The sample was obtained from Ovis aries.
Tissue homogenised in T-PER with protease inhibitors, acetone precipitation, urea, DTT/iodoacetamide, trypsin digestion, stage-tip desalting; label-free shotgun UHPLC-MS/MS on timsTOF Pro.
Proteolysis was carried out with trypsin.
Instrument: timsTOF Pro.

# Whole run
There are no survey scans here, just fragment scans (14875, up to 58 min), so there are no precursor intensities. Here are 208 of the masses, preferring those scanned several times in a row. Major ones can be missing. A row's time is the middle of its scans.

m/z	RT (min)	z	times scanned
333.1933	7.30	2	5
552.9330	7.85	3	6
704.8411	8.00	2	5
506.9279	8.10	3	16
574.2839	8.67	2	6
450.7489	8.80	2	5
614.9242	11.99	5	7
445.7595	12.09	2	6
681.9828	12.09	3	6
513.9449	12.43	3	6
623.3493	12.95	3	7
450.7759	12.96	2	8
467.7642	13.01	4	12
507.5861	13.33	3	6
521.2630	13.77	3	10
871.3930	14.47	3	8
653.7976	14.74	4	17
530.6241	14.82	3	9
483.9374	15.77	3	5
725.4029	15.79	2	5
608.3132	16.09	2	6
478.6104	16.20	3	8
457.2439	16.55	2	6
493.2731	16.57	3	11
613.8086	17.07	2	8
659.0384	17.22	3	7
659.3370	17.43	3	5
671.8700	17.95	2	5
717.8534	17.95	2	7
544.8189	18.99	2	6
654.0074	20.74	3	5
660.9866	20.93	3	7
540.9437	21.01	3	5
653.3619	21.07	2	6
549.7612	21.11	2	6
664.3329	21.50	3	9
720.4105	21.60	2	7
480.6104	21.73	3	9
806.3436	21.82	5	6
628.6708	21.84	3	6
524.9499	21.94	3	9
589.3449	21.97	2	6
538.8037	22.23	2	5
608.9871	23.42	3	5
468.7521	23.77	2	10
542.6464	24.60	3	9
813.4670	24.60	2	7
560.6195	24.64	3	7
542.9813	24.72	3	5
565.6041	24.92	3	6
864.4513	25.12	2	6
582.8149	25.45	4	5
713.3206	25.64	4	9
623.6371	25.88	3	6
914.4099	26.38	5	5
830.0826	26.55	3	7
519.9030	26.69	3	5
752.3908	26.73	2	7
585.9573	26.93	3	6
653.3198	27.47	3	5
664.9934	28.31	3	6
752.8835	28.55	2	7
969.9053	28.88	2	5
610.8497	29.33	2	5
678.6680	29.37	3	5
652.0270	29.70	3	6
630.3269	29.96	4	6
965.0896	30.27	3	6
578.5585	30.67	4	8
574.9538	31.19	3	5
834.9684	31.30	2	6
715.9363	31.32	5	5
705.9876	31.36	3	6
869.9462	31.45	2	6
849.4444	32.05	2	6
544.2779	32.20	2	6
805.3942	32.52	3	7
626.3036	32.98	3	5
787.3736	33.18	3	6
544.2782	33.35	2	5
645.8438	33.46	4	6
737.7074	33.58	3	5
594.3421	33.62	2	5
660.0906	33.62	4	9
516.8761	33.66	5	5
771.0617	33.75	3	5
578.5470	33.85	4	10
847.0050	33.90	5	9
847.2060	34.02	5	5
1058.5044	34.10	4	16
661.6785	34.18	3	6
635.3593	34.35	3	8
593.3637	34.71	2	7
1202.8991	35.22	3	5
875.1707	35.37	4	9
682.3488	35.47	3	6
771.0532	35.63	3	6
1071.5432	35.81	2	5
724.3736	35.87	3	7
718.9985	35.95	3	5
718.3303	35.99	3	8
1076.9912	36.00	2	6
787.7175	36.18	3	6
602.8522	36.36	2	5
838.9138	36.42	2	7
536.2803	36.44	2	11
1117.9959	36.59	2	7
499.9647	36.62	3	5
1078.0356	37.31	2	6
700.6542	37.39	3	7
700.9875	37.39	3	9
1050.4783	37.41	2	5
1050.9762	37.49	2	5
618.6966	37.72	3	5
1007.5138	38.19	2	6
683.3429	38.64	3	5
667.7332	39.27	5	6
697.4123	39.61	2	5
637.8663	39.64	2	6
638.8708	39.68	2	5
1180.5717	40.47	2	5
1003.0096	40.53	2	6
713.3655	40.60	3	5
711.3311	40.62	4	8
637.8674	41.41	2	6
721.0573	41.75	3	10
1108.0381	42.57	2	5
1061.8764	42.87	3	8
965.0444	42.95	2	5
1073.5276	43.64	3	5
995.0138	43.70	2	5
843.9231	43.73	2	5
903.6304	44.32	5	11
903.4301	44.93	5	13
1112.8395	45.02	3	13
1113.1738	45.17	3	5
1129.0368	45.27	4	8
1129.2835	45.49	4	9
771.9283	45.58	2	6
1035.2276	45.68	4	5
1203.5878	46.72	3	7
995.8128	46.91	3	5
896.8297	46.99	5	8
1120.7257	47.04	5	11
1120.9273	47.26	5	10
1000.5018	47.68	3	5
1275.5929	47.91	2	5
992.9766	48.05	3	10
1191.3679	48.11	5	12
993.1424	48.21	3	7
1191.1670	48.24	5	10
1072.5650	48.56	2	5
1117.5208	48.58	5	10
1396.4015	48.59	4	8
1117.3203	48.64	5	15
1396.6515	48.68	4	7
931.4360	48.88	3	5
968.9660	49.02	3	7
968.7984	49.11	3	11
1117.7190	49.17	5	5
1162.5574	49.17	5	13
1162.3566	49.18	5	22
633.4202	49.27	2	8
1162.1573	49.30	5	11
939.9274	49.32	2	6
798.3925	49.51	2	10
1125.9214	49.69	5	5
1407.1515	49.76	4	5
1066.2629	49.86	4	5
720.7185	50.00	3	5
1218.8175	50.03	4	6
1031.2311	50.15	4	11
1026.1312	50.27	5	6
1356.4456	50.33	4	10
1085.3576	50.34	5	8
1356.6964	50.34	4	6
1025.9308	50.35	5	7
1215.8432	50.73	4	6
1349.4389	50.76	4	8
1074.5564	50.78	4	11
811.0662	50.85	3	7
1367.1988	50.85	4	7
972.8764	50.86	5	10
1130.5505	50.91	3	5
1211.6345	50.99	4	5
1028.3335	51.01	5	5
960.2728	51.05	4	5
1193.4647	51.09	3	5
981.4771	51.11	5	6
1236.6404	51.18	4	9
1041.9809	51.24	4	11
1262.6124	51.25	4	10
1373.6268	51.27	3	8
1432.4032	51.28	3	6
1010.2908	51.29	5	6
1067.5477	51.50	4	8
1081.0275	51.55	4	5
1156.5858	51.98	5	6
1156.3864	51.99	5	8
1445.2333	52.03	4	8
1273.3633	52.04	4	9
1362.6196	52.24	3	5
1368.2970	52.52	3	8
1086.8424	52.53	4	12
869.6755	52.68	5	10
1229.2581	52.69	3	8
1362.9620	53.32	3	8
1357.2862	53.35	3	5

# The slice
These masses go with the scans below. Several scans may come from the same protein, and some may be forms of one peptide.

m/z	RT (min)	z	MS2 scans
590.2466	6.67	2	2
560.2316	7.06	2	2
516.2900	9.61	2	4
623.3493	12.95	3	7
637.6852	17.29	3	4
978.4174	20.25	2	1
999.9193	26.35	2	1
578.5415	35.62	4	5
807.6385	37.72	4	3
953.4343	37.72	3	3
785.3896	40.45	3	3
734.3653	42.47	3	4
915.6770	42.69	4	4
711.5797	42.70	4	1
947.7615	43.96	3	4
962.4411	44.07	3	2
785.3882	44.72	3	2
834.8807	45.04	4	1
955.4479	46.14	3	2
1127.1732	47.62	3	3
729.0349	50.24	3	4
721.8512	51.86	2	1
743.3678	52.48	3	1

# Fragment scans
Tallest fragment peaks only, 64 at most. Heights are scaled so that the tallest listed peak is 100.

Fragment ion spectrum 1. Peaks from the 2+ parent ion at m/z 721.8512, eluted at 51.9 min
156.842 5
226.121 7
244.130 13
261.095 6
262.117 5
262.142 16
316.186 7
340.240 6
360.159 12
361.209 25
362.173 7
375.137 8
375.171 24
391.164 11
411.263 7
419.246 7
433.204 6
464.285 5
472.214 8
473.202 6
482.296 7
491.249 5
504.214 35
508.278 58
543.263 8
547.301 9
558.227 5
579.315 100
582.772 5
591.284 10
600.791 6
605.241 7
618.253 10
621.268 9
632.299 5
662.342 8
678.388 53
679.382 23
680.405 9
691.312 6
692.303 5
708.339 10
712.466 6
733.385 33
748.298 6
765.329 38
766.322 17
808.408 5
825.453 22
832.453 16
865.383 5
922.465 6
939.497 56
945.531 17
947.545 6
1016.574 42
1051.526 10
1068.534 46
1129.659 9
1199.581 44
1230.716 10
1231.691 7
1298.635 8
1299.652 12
Assignments: 262.142 y2; 361.209 y3; 508.278 y4; 579.315 y5; 678.388 y6; 825.453 y7; 939.497 y8; 1068.534 y9; 1199.581 y10; 1298.635 y11; 244.130 b2; 375.171 b3; 504.214 b4; 618.253 b5; 765.329 b6; 491.249 y4-NH3; 922.465 y8-NH3; 591.284 y10-H2O 2+; 226.121 b2-H2O; 748.298 b6-NH3; 262.117 internal-NF; 360.159 internal-VME; 362.173 internal-FVD; 375.137 internal-MEN; 391.164 internal-ENF
Call: (carb)-TVMENFVAFVDK
Posterior probability: 90%
Protein: Albumin (ALB, P14639)

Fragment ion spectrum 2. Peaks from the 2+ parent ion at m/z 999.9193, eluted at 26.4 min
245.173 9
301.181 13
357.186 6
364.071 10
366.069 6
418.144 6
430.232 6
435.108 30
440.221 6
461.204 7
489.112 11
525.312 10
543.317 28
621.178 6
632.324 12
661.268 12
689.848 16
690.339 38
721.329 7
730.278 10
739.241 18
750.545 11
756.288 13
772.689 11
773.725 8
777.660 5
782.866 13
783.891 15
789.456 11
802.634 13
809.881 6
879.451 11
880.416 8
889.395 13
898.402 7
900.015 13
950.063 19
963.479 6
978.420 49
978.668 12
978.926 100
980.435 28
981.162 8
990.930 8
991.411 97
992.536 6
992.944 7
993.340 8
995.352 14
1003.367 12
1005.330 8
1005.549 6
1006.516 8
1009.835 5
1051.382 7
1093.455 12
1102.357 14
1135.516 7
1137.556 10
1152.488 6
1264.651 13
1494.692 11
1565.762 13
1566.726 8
Assignments: 301.181 y3; 430.232 y4; 543.317 y5; 789.456 y7; 1006.516 y9; 632.324 y11 2+; 689.848 y12 2+; 782.866 y14 2+; 898.402 y16 2+; 364.071 b2; 435.108 b3; 621.178 b5; 993.340 b8; 525.312 y5-H2O; 809.881 y15-NH3 2+; 889.395 y16-H2O 2+; 990.930 precursor-H2O 2+; 991.411 precursor-NH3 2+
Call: (carb)-C(cam)C(cam)AADDKEGC(cam)FVLEGPK
Posterior probability: 90%
Protein: Albumin (ALB, P14639)

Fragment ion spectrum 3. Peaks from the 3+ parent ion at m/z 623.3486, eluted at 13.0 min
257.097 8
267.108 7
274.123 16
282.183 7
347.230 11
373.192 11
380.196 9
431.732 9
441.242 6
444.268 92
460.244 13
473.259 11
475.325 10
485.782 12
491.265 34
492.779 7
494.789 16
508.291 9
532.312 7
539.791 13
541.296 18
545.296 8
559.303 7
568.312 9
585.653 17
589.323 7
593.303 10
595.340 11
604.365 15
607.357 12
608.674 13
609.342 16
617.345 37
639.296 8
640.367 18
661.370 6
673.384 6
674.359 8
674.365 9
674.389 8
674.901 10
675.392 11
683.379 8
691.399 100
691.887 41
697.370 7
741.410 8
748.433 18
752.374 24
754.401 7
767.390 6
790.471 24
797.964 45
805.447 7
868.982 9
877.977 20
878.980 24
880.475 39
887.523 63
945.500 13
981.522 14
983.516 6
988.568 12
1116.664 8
Assignments: 347.230 y3; 475.325 y4; 604.365 y5; 691.399 y6; 790.471 y7; 887.523 y8; 444.268 y8 2+; 988.568 y9; 494.789 y9 2+; 1116.664 y10; 691.887 y12 2+; 748.433 y13 2+; 797.964 y14 2+; 532.312 y14 3+; 877.977 y15 2+; 585.653 y15 3+; 274.123 b2; 373.192 b3; 752.374 b6; 880.475 b7; 981.522 b8; 491.265 b8 2+; 539.791 b9 2+; 589.323 b10 2+; 697.370 b12 2+; 673.384 y6-H2O; 485.782 y9-H2O 2+; 683.379 y12-NH3 2+; 868.982 y15-H2O 2+; 431.732 b7-H2O 2+; 617.345 precursor-H2O 3+; 267.108 internal-HE; 380.196 internal-LHE; 508.291 internal-LHEK; 541.296 internal-PVSEK; 640.367 internal-PVSEKV
Call: LC(cam)VLHEKTPVSEKVTK
Posterior probability: 99%
Protein: Albumin (ALB, P14639)

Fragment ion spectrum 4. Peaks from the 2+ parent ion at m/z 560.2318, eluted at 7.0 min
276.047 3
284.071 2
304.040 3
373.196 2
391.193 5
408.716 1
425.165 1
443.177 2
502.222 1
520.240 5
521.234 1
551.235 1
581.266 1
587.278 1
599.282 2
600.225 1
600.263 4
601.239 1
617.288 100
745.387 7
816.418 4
Assignments: 391.193 y3; 520.240 y4; 617.288 y5; 745.387 y6; 373.196 y6 2+; 816.418 y7; 408.716 y7 2+; 304.040 b2; 600.225 b5; 502.222 y4-H2O; 599.282 y5-H2O; 600.263 y5-NH3; 276.047 a2; 551.235 precursor-H2O 2+; 443.177 internal-PESE
Call: C(pyrocam)C(cam)AKPESER
Posterior probability: 90%
Protein: Albumin (ALB, P14639)

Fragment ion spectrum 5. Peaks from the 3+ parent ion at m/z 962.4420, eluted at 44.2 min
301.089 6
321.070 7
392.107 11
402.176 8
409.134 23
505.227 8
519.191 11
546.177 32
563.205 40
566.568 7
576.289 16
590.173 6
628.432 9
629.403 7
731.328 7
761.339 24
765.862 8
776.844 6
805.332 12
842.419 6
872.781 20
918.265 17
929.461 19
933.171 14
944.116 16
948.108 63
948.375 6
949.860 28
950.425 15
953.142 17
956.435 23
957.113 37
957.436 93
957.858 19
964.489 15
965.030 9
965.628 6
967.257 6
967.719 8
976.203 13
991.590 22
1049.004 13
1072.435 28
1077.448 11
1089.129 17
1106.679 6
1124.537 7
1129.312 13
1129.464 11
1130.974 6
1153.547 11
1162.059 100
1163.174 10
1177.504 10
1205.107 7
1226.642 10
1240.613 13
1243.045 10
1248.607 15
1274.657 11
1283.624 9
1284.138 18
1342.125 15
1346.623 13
Assignments: 991.590 y8; 1049.004 y17 2+; 1162.059 y19 2+; 321.070 b2; 392.107 b3; 563.205 b4; 1129.464 b18 2+; 1153.547 y19-NH3 2+; 546.177 b4-NH3; 1177.504 b19-NH3 2+; 956.435 precursor-H2O 3+
Call: C(cam)C(cam)AK(carb)PESERMPC(cam)TEDYLSLILNR
Posterior probability: 40%
Other possibilities: other (prob. 60%)
Protein: Albumin (ALB, P14639), if the peptide is right

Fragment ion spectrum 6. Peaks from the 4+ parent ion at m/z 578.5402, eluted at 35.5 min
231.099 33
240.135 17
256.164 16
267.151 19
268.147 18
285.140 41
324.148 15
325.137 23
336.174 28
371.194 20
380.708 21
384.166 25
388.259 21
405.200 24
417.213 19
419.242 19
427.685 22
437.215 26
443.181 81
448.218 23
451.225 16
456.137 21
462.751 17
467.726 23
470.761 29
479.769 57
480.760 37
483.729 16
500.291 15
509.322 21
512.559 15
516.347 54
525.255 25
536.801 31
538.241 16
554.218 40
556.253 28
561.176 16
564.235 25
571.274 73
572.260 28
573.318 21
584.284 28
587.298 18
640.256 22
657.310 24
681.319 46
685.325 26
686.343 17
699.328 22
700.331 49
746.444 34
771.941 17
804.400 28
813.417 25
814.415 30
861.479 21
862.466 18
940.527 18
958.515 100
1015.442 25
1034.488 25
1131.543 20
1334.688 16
Assignments: 388.259 y3; 516.347 y4; 746.444 y6; 861.479 y7; 958.515 y8; 479.769 y8 2+; 940.527 y8-H2O; 470.761 y8-H2O 2+; 525.255 b4-H2O; 267.151 a2; 437.215 internal-HADI; 443.181 internal-PDTE; 571.274 internal-PDTEK
Call: FFTFHADIC(cam)TLPDTEKQIK
Posterior probability: 90%
Protein: Albumin (ALB, P14639)

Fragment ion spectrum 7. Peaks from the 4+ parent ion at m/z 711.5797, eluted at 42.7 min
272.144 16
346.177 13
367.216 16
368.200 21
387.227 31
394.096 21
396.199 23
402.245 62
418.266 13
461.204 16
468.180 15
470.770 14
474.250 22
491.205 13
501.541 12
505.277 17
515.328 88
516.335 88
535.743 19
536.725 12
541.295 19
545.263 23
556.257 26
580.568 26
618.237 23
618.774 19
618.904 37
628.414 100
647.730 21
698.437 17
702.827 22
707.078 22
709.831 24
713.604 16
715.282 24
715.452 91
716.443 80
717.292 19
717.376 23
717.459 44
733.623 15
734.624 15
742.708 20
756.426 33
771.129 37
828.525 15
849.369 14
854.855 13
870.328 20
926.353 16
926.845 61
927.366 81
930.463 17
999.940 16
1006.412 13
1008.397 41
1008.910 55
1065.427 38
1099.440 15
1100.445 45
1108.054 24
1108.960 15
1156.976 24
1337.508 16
Assignments: 402.245 y3; 515.328 y4; 628.414 y5; 715.452 y6; 828.525 y7; 926.353 b15 2+; 1100.445 b9-H2O; 1099.440 b18-NH3 2+; 707.078 precursor-NH3 4+; 516.335 y4 13C
Call: C(cam)C(cam)AKPESERMPC(cam)TEDYLSLILNR selected as M+1
Posterior probability: 30%
Other possibilities: other (prob. 70%)
Protein: Albumin (ALB, P14639), if the peptide is right

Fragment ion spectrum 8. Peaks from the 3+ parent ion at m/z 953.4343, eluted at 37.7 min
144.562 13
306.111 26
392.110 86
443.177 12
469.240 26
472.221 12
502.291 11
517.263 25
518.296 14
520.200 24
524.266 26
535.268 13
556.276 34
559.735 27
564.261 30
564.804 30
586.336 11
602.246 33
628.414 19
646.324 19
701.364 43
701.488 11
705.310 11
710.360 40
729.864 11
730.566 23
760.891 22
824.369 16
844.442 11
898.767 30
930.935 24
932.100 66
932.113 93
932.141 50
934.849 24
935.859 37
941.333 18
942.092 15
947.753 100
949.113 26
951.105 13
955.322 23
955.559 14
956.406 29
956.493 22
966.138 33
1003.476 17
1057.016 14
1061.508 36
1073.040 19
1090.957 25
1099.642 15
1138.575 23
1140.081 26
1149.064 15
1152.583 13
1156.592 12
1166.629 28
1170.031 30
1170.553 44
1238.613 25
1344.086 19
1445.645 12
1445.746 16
Assignments: 628.414 y5; 1057.016 y17 2+; 1170.031 y19 2+; 392.110 b3; 520.200 b4; 559.735 b9 2+; 932.100 precursor-CH4SO 3+; 947.753 precursor-NH3 3+
Call: C(cam)C(cam)AKPESERM(ox)PC(cam)TEDYLSLILNR
Posterior probability: 60%
Other possibilities: other (prob. 40%)
Protein: Albumin (ALB, P14639), if the peptide is right

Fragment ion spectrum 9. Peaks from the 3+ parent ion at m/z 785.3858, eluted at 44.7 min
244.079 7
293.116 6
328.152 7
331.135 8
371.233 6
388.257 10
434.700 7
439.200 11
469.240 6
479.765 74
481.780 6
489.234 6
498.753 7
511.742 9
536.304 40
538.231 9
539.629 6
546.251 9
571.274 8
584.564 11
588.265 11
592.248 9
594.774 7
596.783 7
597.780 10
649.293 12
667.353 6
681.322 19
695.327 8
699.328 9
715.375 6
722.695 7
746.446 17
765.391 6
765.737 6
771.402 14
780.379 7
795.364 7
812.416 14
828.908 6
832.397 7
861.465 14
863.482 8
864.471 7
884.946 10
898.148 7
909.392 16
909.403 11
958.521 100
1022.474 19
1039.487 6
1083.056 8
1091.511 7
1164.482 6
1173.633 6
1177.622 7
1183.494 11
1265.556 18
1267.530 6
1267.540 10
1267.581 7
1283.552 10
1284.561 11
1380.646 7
Relative to scan 6, the neutral mass is about 43.00 Da heavier. Recurring here: scan 6's y3, y6, y7, y8 and y8 2+.
Assignments: 388.257 y3; 746.446 y6; 861.465 y7; 958.521 y8; 479.765 y8 2+; 536.304 y9 2+; 884.946 y15 2+; 439.200 b3; 909.392 b7; 1022.474 b8; 511.742 b8 2+; 1283.552 b10; 371.233 y3-NH3; 1164.482 b9-H2O; 1265.556 b10-H2O; 571.274 internal-PDTEK; 699.328 internal-PDTEKQ; 1284.561 b10 13C
Call: (carb)-FFTFHADIC(cam)TLPDTEKQIK
Posterior probability: 75%
Other possibilities: other (prob. 25%)
Protein: Albumin (ALB, P14639), if the peptide is right

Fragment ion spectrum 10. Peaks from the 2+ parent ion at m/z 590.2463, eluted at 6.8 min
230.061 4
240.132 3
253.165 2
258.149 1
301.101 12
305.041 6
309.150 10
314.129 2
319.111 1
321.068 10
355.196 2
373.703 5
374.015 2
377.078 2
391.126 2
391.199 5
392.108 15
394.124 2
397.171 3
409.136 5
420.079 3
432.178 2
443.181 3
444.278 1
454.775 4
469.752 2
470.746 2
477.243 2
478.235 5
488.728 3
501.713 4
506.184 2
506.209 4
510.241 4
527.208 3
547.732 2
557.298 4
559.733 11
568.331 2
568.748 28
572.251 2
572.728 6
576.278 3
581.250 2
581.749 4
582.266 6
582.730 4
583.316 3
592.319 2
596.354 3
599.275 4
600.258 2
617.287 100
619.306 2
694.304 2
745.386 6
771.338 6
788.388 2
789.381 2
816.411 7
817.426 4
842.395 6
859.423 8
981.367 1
Assignments: 391.199 y3; 617.287 y5; 309.150 y5 2+; 788.388 y6; 859.423 y7; 510.241 y8 2+; 321.068 b2; 392.108 b3; 599.275 y5-H2O; 600.258 y5-NH3; 842.395 y7-NH3; 501.713 y8-NH3 2+; 581.250 precursor-H2O 2+; 443.181 internal-PESE
Call: C(cam)C(cam)AK(carb)PESER
Posterior probability: 90%
Protein: Albumin (ALB, P14639)

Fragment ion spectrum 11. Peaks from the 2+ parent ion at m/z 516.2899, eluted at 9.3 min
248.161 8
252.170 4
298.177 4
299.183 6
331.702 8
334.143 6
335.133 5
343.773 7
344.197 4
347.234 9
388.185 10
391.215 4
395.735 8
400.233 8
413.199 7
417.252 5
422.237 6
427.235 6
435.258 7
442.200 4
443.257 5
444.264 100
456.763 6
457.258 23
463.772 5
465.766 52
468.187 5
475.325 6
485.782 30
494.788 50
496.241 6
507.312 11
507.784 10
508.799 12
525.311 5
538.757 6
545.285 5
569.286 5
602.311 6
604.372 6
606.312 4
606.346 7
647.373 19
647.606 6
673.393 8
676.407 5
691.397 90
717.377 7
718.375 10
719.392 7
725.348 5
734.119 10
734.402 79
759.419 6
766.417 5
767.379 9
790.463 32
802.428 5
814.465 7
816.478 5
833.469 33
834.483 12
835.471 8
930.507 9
Compared with scan 3, the neutral mass is about 836.46 Da lighter. The peaks in common include that scan's y3, y4, y5, y6, y7 and y8 2+.
Assignments: 248.161 y2; 347.234 y3; 475.325 y4; 604.372 y5; 691.397 y6; 790.463 y7; 395.735 y7 2+; 444.264 y8 2+; 673.393 y6-H2O; 435.258 y8-H2O 2+; 766.417 b7-H2O; 767.379 b7-NH3; 507.784 precursor-NH3 2+
Call: (carb)-TPVSEKVTK
Posterior probability: 65%
Other possibilities: TPVSEK(carb)VTK (prob. 25%); other (prob. 10%)
Localization is not certain.
Protein: Albumin (ALB, P14639)

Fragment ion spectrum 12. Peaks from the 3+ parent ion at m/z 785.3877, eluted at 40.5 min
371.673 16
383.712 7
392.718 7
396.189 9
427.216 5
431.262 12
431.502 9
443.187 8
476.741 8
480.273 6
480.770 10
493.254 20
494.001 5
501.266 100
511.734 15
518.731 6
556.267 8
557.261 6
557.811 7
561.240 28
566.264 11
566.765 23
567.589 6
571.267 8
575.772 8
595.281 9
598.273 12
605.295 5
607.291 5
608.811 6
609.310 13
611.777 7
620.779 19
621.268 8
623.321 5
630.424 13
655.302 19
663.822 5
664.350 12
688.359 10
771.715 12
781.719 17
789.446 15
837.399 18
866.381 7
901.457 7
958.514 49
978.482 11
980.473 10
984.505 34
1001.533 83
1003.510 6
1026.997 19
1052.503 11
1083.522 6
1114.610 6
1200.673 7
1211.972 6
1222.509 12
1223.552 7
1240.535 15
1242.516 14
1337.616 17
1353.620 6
Assignments: 431.262 y3; 789.446 y6; 1001.533 y8; 501.266 y8 2+; 1114.610 y9; 557.811 y9 2+; 688.359 y11 2+; 396.189 b3; 866.381 b7; 1240.535 b10; 620.779 b10 2+; 1353.620 b11; 984.505 y8-NH3; 561.240 b9-H2O 2+; 611.777 b10-H2O 2+; 427.216 internal-TLPD
Call: FFTFHADIC(cam)TLPDTEKQIK(carb)
Posterior probability: 20%
Other possibilities: FFTFHADIC(cam)TLPDTEK(carb)QIK (prob. 15%); other (prob. 65%)
Localization is not certain.
Protein: Albumin (ALB, P14639), if the peptide is right

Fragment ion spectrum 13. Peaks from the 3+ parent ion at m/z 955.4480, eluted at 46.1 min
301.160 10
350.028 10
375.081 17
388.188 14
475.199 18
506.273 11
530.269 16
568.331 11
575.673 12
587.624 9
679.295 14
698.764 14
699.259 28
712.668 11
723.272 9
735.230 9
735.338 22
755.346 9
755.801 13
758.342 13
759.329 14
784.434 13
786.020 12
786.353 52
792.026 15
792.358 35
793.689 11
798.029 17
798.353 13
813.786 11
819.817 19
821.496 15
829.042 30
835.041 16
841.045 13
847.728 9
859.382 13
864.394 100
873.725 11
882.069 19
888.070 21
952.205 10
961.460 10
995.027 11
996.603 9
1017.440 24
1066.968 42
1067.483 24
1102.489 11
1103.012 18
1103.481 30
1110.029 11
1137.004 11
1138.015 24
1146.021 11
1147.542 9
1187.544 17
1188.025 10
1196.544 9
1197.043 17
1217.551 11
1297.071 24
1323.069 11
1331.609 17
Assignments: 375.081 b3; 575.673 b10 2+; 698.764 b12 2+; 819.817 b14 2+; 1017.440 b18 2+; 1066.968 b19 2+; 1102.489 b20 2+; 1146.021 b21 2+; 1196.544 b22 2+; 1331.609 b25 2+; 1137.004 b21-H2O 2+; 1187.544 b22-H2O 2+; 1188.025 b22-NH3 2+; 1323.069 b25-NH3 2+; 475.199 internal-KEGC(cam); 1197.043 b22 2+ 13C
Call: C(pyrocam)C(cam)AADDKEGC(cam)FVLEGPKLVASTQAALA
Posterior probability: 40%
Other possibilities: other (prob. 60%)
Protein: Albumin (ALB, P14639), if the peptide is right

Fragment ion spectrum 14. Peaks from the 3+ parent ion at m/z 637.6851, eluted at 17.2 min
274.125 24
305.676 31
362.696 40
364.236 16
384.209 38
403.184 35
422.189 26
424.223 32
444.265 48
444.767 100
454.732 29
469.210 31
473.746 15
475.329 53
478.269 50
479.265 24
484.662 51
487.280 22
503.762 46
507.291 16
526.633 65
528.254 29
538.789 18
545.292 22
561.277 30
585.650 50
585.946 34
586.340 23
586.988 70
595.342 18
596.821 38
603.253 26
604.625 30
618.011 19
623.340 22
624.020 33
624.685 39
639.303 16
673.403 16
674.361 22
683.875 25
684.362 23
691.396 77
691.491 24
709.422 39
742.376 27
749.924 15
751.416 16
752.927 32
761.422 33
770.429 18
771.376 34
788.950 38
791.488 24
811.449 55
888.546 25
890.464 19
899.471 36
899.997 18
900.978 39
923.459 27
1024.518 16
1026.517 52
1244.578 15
Assignments: 475.329 y4; 691.396 y6; 444.265 y8 2+; 899.471 y15 2+; 274.125 b2; 623.340 b5; 923.459 b7; 1024.518 b8; 674.361 y6-NH3; 761.422 y13-NH3 2+; 890.464 y15-H2O 2+; 503.762 b8-H2O 2+; 595.342 a5
Call: LC(cam)VLHEK(carb)TPVSEKVTK
Posterior probability: 35%
Other possibilities: other (prob. 65%)
Protein: Albumin (ALB, P14639), if the peptide is right

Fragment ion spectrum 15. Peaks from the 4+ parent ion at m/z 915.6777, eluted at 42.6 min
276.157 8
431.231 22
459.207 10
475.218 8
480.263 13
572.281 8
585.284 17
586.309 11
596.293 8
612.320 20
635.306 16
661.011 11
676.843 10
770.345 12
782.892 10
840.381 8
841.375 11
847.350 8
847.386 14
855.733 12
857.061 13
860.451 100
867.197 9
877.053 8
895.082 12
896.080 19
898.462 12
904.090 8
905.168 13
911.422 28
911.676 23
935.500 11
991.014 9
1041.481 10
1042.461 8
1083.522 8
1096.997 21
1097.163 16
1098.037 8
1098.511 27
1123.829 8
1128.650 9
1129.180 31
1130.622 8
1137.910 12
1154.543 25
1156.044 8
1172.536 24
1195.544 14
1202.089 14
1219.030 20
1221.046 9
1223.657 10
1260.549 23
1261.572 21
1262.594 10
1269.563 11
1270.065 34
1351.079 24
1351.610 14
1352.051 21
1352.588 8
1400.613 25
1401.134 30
Assignments: -
Call: unassigned

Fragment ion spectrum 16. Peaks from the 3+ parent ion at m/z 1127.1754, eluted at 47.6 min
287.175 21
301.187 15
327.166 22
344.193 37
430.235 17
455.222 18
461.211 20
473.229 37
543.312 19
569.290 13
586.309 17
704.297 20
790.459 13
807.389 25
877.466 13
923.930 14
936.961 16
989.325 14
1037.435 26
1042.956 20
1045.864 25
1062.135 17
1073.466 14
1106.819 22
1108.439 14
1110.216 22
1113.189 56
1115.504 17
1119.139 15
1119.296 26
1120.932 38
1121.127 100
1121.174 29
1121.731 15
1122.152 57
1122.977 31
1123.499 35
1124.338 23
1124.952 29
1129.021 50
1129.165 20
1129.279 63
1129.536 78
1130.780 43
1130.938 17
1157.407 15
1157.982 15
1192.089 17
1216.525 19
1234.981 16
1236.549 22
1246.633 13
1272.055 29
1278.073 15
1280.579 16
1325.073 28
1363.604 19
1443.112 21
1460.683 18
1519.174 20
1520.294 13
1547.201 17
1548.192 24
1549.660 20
Assignments: 287.175 y2; 344.193 y3; 473.229 y4; 586.309 y5; 461.211 b4; 1037.435 b18 2+; 1547.201 b27 2+; 327.166 y3-NH3; 455.222 y4-H2O; 569.290 y5-NH3; 704.297 b6-H2O; 1236.549 b11-NH3; 1121.174 precursor-H2O 3+
Call: TVMENFVAFVDKC(cam)C(cam)AADDKEGC(cam)FVLEGPK(carb)
Posterior probability: 40%
Other possibilities: other (prob. 60%)
Protein: Albumin (ALB, P14639), if the peptide is right

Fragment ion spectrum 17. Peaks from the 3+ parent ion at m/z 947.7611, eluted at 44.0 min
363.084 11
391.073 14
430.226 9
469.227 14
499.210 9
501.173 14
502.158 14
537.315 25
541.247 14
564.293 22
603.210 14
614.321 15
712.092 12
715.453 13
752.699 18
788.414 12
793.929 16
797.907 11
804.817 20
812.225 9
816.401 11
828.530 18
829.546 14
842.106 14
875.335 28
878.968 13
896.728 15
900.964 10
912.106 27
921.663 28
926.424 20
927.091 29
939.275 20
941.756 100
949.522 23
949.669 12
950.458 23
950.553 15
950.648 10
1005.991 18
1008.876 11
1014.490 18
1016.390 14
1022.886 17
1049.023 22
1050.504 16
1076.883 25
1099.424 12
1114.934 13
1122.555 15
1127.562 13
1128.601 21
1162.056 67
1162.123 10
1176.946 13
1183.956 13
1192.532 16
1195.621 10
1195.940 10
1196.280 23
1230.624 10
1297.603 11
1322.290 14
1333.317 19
Assignments: 715.453 y6; 828.530 y7; 926.424 precursor-CH4SO 3+; 941.756 precursor-H2O 3+
Call: C(pyrocam)C(cam)AKPESERM(ox)PC(cam)TEDYLSLILNR
Posterior probability: 20%
Other possibilities: C(pyrocam)C(cam)AKP(ox)ESERMPC(cam)TEDYLSLILNR (prob. 10%); other (prob. 70%)
Localization is not certain.
Protein: Albumin (ALB, P14639), if the peptide is right

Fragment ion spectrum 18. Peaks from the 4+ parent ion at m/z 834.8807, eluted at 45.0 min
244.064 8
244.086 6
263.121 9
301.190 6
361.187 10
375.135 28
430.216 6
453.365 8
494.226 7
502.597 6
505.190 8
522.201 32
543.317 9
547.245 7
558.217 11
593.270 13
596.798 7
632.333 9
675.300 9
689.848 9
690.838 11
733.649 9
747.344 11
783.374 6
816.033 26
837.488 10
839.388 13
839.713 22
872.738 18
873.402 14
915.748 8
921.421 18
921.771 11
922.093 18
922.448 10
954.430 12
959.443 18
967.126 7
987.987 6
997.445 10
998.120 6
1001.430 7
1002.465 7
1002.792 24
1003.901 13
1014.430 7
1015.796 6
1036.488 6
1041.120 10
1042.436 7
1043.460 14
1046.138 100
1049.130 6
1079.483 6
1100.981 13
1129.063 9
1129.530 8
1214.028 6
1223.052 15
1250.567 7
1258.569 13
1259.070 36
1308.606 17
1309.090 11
Relative to scan 2, this peptide measures about 1337.67 Da heavier. Shared peaks include that scan's y5, y11 2+ and y12 2+.
Assignments: 301.190 y3; 543.317 y5; 632.333 y11 2+; 689.848 y12 2+; 747.344 y13 2+; 733.649 y19 3+; 1223.052 y21 2+; 1258.569 y22 2+; 839.388 y22 3+; 921.421 y24 3+; 959.443 y25 3+; 1002.465 y26 3+; 1046.138 y27 3+; 1214.028 y21-H2O 2+; 558.217 b5-NH3; 361.187 internal-NFV; 375.135 internal-MEN; 522.201 internal-MENF; 1002.792 y26 3+ 13C; 1259.070 y22 2+ 13C
Call: TVMENFVAFVDKC(cam)C(cam)AADDKEGC(cam)FVLEGPK
Posterior probability: 90%
Protein: Albumin (ALB, P14639)

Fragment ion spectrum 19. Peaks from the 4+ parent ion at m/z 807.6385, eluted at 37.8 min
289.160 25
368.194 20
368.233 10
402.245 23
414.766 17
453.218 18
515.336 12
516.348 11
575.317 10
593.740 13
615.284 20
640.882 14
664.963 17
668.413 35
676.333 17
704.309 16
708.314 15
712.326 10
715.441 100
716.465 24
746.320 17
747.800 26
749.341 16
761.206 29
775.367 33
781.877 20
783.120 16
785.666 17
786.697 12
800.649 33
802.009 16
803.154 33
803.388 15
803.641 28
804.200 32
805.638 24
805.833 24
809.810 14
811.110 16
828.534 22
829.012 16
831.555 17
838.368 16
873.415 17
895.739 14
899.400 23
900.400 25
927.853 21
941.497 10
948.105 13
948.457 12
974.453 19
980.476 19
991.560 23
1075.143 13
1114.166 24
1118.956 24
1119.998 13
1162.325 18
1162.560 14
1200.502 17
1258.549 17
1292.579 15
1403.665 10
Assignments: 289.160 y2; 402.245 y3; 515.336 y4; 715.441 y6; 828.534 y7; 414.766 y7 2+; 948.105 y23 3+; 453.218 b8 2+; 664.963 b17 3+; 1118.956 b19 2+; 746.320 b19 3+; 1200.502 b20 2+; 838.368 b21 3+; 980.476 b25 3+; 368.233 b4-H2O; 803.388 precursor-NH3 4+; 803.641 precursor-NH3 4+ 13C
Call: VGTKC(cam)C(cam)AKPESERMPC(cam)TEDYLSLILNR
Posterior probability: 90%
Protein: Albumin (ALB, P14639)

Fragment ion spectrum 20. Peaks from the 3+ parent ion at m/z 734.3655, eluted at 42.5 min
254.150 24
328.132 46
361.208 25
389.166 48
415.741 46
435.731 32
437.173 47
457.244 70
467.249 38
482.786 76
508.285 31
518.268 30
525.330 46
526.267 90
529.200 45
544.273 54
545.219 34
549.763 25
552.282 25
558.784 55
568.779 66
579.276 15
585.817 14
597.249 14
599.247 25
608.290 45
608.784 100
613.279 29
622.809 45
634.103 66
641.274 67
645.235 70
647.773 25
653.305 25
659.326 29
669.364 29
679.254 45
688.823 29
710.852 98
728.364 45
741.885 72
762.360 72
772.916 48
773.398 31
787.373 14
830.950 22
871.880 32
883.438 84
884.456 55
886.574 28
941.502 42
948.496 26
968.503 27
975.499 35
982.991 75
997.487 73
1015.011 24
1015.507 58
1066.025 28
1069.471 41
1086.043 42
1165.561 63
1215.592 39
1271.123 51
Assignments: 361.208 y3; 508.285 y4; 1215.592 y10; 608.290 y10 2+; 1015.011 y17 2+; 545.219 b5; 688.823 b12 2+; 762.360 b13 2+; 526.267 y9-NH3 2+; 884.456 y15-NH3 2+; 948.496 y16-H2O 2+; 641.274 b6-NH3; 968.503 b9-H2O; 728.364 precursor-H2O 3+
Call: ATDEQLKTVM(ox)ENFVAFVDK
Posterior probability: 90%
Protein: Albumin (ALB, P14639)

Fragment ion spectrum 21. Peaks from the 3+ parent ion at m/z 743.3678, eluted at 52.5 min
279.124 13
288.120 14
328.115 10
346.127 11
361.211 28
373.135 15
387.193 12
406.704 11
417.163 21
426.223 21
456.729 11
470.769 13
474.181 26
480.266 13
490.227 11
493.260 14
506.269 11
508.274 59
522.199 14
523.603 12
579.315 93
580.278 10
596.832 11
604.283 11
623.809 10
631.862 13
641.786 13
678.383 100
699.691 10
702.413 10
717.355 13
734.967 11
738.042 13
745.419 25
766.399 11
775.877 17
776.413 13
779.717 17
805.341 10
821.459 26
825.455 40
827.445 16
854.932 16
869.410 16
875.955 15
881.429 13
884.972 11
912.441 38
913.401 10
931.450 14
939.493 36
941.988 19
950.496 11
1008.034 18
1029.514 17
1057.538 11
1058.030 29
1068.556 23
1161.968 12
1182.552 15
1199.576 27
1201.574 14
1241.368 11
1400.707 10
Compared with scan 1, the neutral mass is about 785.39 Da heavier. Shared peaks include scan 1's y3, y4, y5, y6, y7, y8, y9 and y10. Shifted by that mass: scan 1's b2 to 1029.514 (b9 here).
Assignments: 361.211 y3; 508.274 y4; 579.315 y5; 678.383 y6; 825.455 y7; 939.493 y8; 1068.556 y9; 1199.576 y10; 288.120 b3; 417.163 b4; 1029.514 b9; 1182.552 y10-NH3; 912.441 b8-H2O; 456.729 b8-H2O 2+; 506.269 b9-H2O 2+; 328.115 internal-TDE-H2O; 346.127 internal-TDE; 373.135 internal-DEQ; 474.181 internal-TDEQ; 490.227 internal-ENFV
Call: ATDEQLK(carb)TVMENFVAFVDK
Posterior probability: 70%
Other possibilities: (carb)-ATDEQLKTVMENFVAFVDK (prob. 10%); other (prob. 20%)
Localization is not certain.
Protein: Albumin (ALB, P14639), if the peptide is right

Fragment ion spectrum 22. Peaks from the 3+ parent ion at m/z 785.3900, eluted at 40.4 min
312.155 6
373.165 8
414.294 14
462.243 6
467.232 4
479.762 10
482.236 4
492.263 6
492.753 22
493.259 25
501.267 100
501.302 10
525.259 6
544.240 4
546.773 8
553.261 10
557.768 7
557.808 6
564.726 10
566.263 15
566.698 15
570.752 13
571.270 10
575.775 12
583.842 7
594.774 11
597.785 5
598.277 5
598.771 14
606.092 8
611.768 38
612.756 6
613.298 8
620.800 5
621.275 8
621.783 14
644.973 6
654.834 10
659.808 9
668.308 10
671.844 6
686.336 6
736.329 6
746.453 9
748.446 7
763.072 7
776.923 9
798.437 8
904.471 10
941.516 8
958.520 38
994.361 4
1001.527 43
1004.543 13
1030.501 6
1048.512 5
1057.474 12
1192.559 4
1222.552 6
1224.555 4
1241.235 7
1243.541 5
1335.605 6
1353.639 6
Assignments: 904.471 y7; 1001.527 y8; 501.267 y8 2+; 557.808 y9 2+; 1030.501 y17 2+; 1353.639 b11; 492.263 y8-H2O 2+; 492.753 y8-NH3 2+; 611.768 b10-H2O 2+; 1335.605 b11-H2O; 668.308 b11-H2O 2+; 571.270 internal-PDTEK; 493.259 y8-NH3 2+ 13C
Call: FFTFHADIC(cam)TLPDTEKQIK(carb)
Posterior probability: 25%
Other possibilities: FFTFHADIC(cam)TLPDTEK(carb)QIK (prob. 10%); other (prob. 65%)
Localization is not certain.
Protein: Albumin (ALB, P14639), if the peptide is right

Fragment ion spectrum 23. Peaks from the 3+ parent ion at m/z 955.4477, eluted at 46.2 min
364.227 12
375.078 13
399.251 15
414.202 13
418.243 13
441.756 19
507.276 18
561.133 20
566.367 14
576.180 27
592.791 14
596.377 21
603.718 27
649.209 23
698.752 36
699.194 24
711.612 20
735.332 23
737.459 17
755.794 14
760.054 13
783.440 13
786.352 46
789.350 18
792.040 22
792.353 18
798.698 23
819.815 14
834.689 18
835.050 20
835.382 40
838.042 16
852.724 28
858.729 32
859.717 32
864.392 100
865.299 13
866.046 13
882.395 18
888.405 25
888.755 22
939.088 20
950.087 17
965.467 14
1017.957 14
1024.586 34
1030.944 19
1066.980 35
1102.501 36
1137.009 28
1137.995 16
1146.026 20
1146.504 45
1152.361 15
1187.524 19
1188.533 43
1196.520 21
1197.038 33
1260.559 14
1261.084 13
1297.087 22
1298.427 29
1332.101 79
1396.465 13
Assignments: 375.078 b3; 561.133 b5; 649.209 b11 2+; 698.752 b12 2+; 819.815 b14 2+; 1066.980 b19 2+; 1102.501 b20 2+; 1146.026 b21 2+; 1196.520 b22 2+; 1260.559 b23 2+; 1137.009 b21-H2O 2+; 1187.524 b22-H2O 2+
Call: C(pyrocam)C(cam)AADDKEGC(cam)FVLEGPKLVASTQAALA
Posterior probability: 40%
Other possibilities: other (prob. 60%)
Protein: Albumin (ALB, P14639), if the peptide is right

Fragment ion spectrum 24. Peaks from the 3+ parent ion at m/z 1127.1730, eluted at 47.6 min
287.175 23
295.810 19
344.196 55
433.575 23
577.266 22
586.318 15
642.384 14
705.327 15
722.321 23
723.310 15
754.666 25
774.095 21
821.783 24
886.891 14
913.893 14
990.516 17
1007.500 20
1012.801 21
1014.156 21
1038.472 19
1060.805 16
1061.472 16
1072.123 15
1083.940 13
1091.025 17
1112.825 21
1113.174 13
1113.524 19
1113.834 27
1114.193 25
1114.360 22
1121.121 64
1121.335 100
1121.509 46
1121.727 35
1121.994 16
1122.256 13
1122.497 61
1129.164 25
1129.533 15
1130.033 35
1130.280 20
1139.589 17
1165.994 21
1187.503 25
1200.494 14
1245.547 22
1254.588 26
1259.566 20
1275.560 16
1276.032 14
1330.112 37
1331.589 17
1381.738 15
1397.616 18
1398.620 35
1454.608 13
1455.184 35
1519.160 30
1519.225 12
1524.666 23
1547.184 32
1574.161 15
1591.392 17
Assignments: -
Call: no peptide assigned

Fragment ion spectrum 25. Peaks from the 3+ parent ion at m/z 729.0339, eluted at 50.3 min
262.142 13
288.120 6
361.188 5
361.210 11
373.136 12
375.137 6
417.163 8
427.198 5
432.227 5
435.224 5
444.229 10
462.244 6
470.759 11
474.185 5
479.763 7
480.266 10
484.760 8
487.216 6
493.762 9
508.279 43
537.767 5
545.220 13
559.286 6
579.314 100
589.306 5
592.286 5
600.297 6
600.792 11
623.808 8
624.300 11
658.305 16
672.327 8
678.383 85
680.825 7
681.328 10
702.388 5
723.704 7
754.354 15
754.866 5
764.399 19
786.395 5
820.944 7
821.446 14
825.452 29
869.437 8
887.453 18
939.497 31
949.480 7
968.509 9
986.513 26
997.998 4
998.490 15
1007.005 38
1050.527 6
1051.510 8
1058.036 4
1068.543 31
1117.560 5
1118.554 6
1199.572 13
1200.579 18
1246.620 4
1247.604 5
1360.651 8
Against scan 20, the neutral mass is about 15.99 Da lighter. Recurring here: that scan's b5, y3 and y4. Shifted by that mass, divided by the ion's charge: that scan's b12 2+ to 680.825, b13 2+ to 754.354, y10 to 1199.572, y10 2+ to 600.297, y17 2+ to 1007.005.
Assignments: 262.142 y2; 361.210 y3; 508.279 y4; 579.314 y5; 678.383 y6; 825.452 y7; 939.497 y8; 1068.543 y9; 1199.572 y10; 600.297 y10 2+; 764.399 y13 2+; 820.944 y14 2+; 949.480 y16 2+; 1007.005 y17 2+; 288.120 b3; 417.163 b4; 545.220 b5; 658.305 b6; 786.395 b7; 887.453 b8; 444.229 b8 2+; 986.513 b9; 493.762 b9 2+; 1117.560 b10; 559.286 b10 2+; 1246.620 b11; 623.808 b11 2+; 1360.651 b12; 680.825 b12 2+; 754.354 b13 2+; 1050.527 y9-H2O; 1051.510 y9-NH3; 997.998 y17-H2O 2+; 998.490 y17-NH3 2+; 869.437 b8-H2O; 435.224 b8-H2O 2+; 968.509 b9-H2O; 484.760 b9-H2O 2+; 361.188 internal-NFV; 373.136 internal-DEQ; 375.137 internal-MEN; 432.227 internal-NFVA; 474.185 internal-TDEQ; 681.328 b12 2+ 13C; 1118.554 b10 13C; 1200.579 y10 13C
Call: ATDEQLKTVMENFVAFVDK
Posterior probability: 99%
Protein: Albumin (ALB, P14639)

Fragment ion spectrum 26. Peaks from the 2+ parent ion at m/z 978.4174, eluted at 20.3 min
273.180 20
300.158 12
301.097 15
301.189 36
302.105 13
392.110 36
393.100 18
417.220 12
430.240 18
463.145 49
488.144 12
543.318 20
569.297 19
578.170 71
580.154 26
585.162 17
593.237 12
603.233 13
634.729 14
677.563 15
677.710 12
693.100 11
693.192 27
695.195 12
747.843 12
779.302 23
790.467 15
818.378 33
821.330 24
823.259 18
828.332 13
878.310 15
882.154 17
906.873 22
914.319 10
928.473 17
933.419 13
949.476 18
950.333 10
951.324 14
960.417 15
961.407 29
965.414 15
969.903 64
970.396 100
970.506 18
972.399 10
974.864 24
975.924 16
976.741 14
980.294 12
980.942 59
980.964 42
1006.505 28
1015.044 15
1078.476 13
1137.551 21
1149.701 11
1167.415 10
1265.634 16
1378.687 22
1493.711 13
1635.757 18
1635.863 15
Against scan 2, this peptide measures about 43.00 Da lighter. Recurring here: that scan's y3, y5 and y9. Moved by the same mass: that scan's b3 to 392.110, b5 to 578.170, b8 to 950.333.
Assignments: 301.189 y3; 543.318 y5; 949.476 y8; 1006.505 y9; 1378.687 y12; 1493.711 y13; 1635.757 y15; 818.378 y15 2+; 392.110 b3; 463.145 b4; 578.170 b5; 693.192 b6; 950.333 b8; 828.332 b14 2+; 969.903 precursor-NH3 2+; 300.158 internal-LEG; 970.396 precursor-NH3 2+ 13C
Call: C(cam)C(cam)AADDKEGC(cam)FVLEGPK
Posterior probability: 99%
Protein: Albumin (ALB, P14639)

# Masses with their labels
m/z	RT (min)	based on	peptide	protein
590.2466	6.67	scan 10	C(cam)C(cam)AK(carb)PESER	ALB
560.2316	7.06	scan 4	C(pyrocam)C(cam)AKPESER	ALB
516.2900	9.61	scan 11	(carb)-TPVSEKVTK (site uncertain)	ALB
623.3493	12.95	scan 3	LC(cam)VLHEKTPVSEKVTK	ALB
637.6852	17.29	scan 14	LC(cam)VLHEK(carb)TPVSEKVTK (only a guess)	ALB, if the peptide is right
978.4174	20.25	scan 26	C(cam)C(cam)AADDKEGC(cam)FVLEGPK	ALB
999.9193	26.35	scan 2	(carb)-C(cam)C(cam)AADDKEGC(cam)FVLEGPK	ALB
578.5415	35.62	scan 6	FFTFHADIC(cam)TLPDTEKQIK	ALB
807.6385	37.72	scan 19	VGTKC(cam)C(cam)AKPESERMPC(cam)TEDYLSLILNR	ALB
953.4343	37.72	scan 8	C(cam)C(cam)AKPESERM(ox)PC(cam)TEDYLSLILNR (uncertain)	ALB, if the peptide is right
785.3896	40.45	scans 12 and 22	FFTFHADIC(cam)TLPDTEKQIK(carb) (only a guess)	ALB, if the peptide is right
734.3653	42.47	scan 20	ATDEQLKTVM(ox)ENFVAFVDK	ALB
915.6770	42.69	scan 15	unknown	-
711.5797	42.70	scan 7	C(cam)C(cam)AKPESERMPC(cam)TEDYLSLILNR selected as M+1 (only a guess)	ALB, if the peptide is right
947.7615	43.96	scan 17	C(pyrocam)C(cam)AKPESERM(ox)PC(cam)TEDYLSLILNR (only a guess)	ALB, if the peptide is right
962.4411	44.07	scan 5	C(cam)C(cam)AK(carb)PESERMPC(cam)TEDYLSLILNR (only a guess)	ALB, if the peptide is right
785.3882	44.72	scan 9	(carb)-FFTFHADIC(cam)TLPDTEKQIK (uncertain)	ALB, if the peptide is right
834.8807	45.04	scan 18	TVMENFVAFVDKC(cam)C(cam)AADDKEGC(cam)FVLEGPK	ALB
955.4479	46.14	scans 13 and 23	C(pyrocam)C(cam)AADDKEGC(cam)FVLEGPKLVASTQAALA (only a guess)	ALB, if the peptide is right
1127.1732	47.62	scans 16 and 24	TVMENFVAFVDKC(cam)C(cam)AADDKEGC(cam)FVLEGPK(carb) (only a guess)	ALB, if the peptide is right
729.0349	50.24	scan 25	ATDEQLKTVMENFVAFVDK	ALB
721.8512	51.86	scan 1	(carb)-TVMENFVAFVDK	ALB
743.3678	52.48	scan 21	ATDEQLK(carb)TVMENFVAFVDK (uncertain)	ALB, if the peptide is right

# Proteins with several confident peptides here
- Scans 1, 2, 3, 4, 6, 10, 11, 18, 19, 20, 25 and 26: 9 peptides of Albumin (ALB, P14639). These scans cover residues 456-498, 529-547 and 562-597 of its 607 residues. Scans 5, 7, 8, 9, 12, 13, 14, 16, 17, 21, 22 and 23 may belong here too.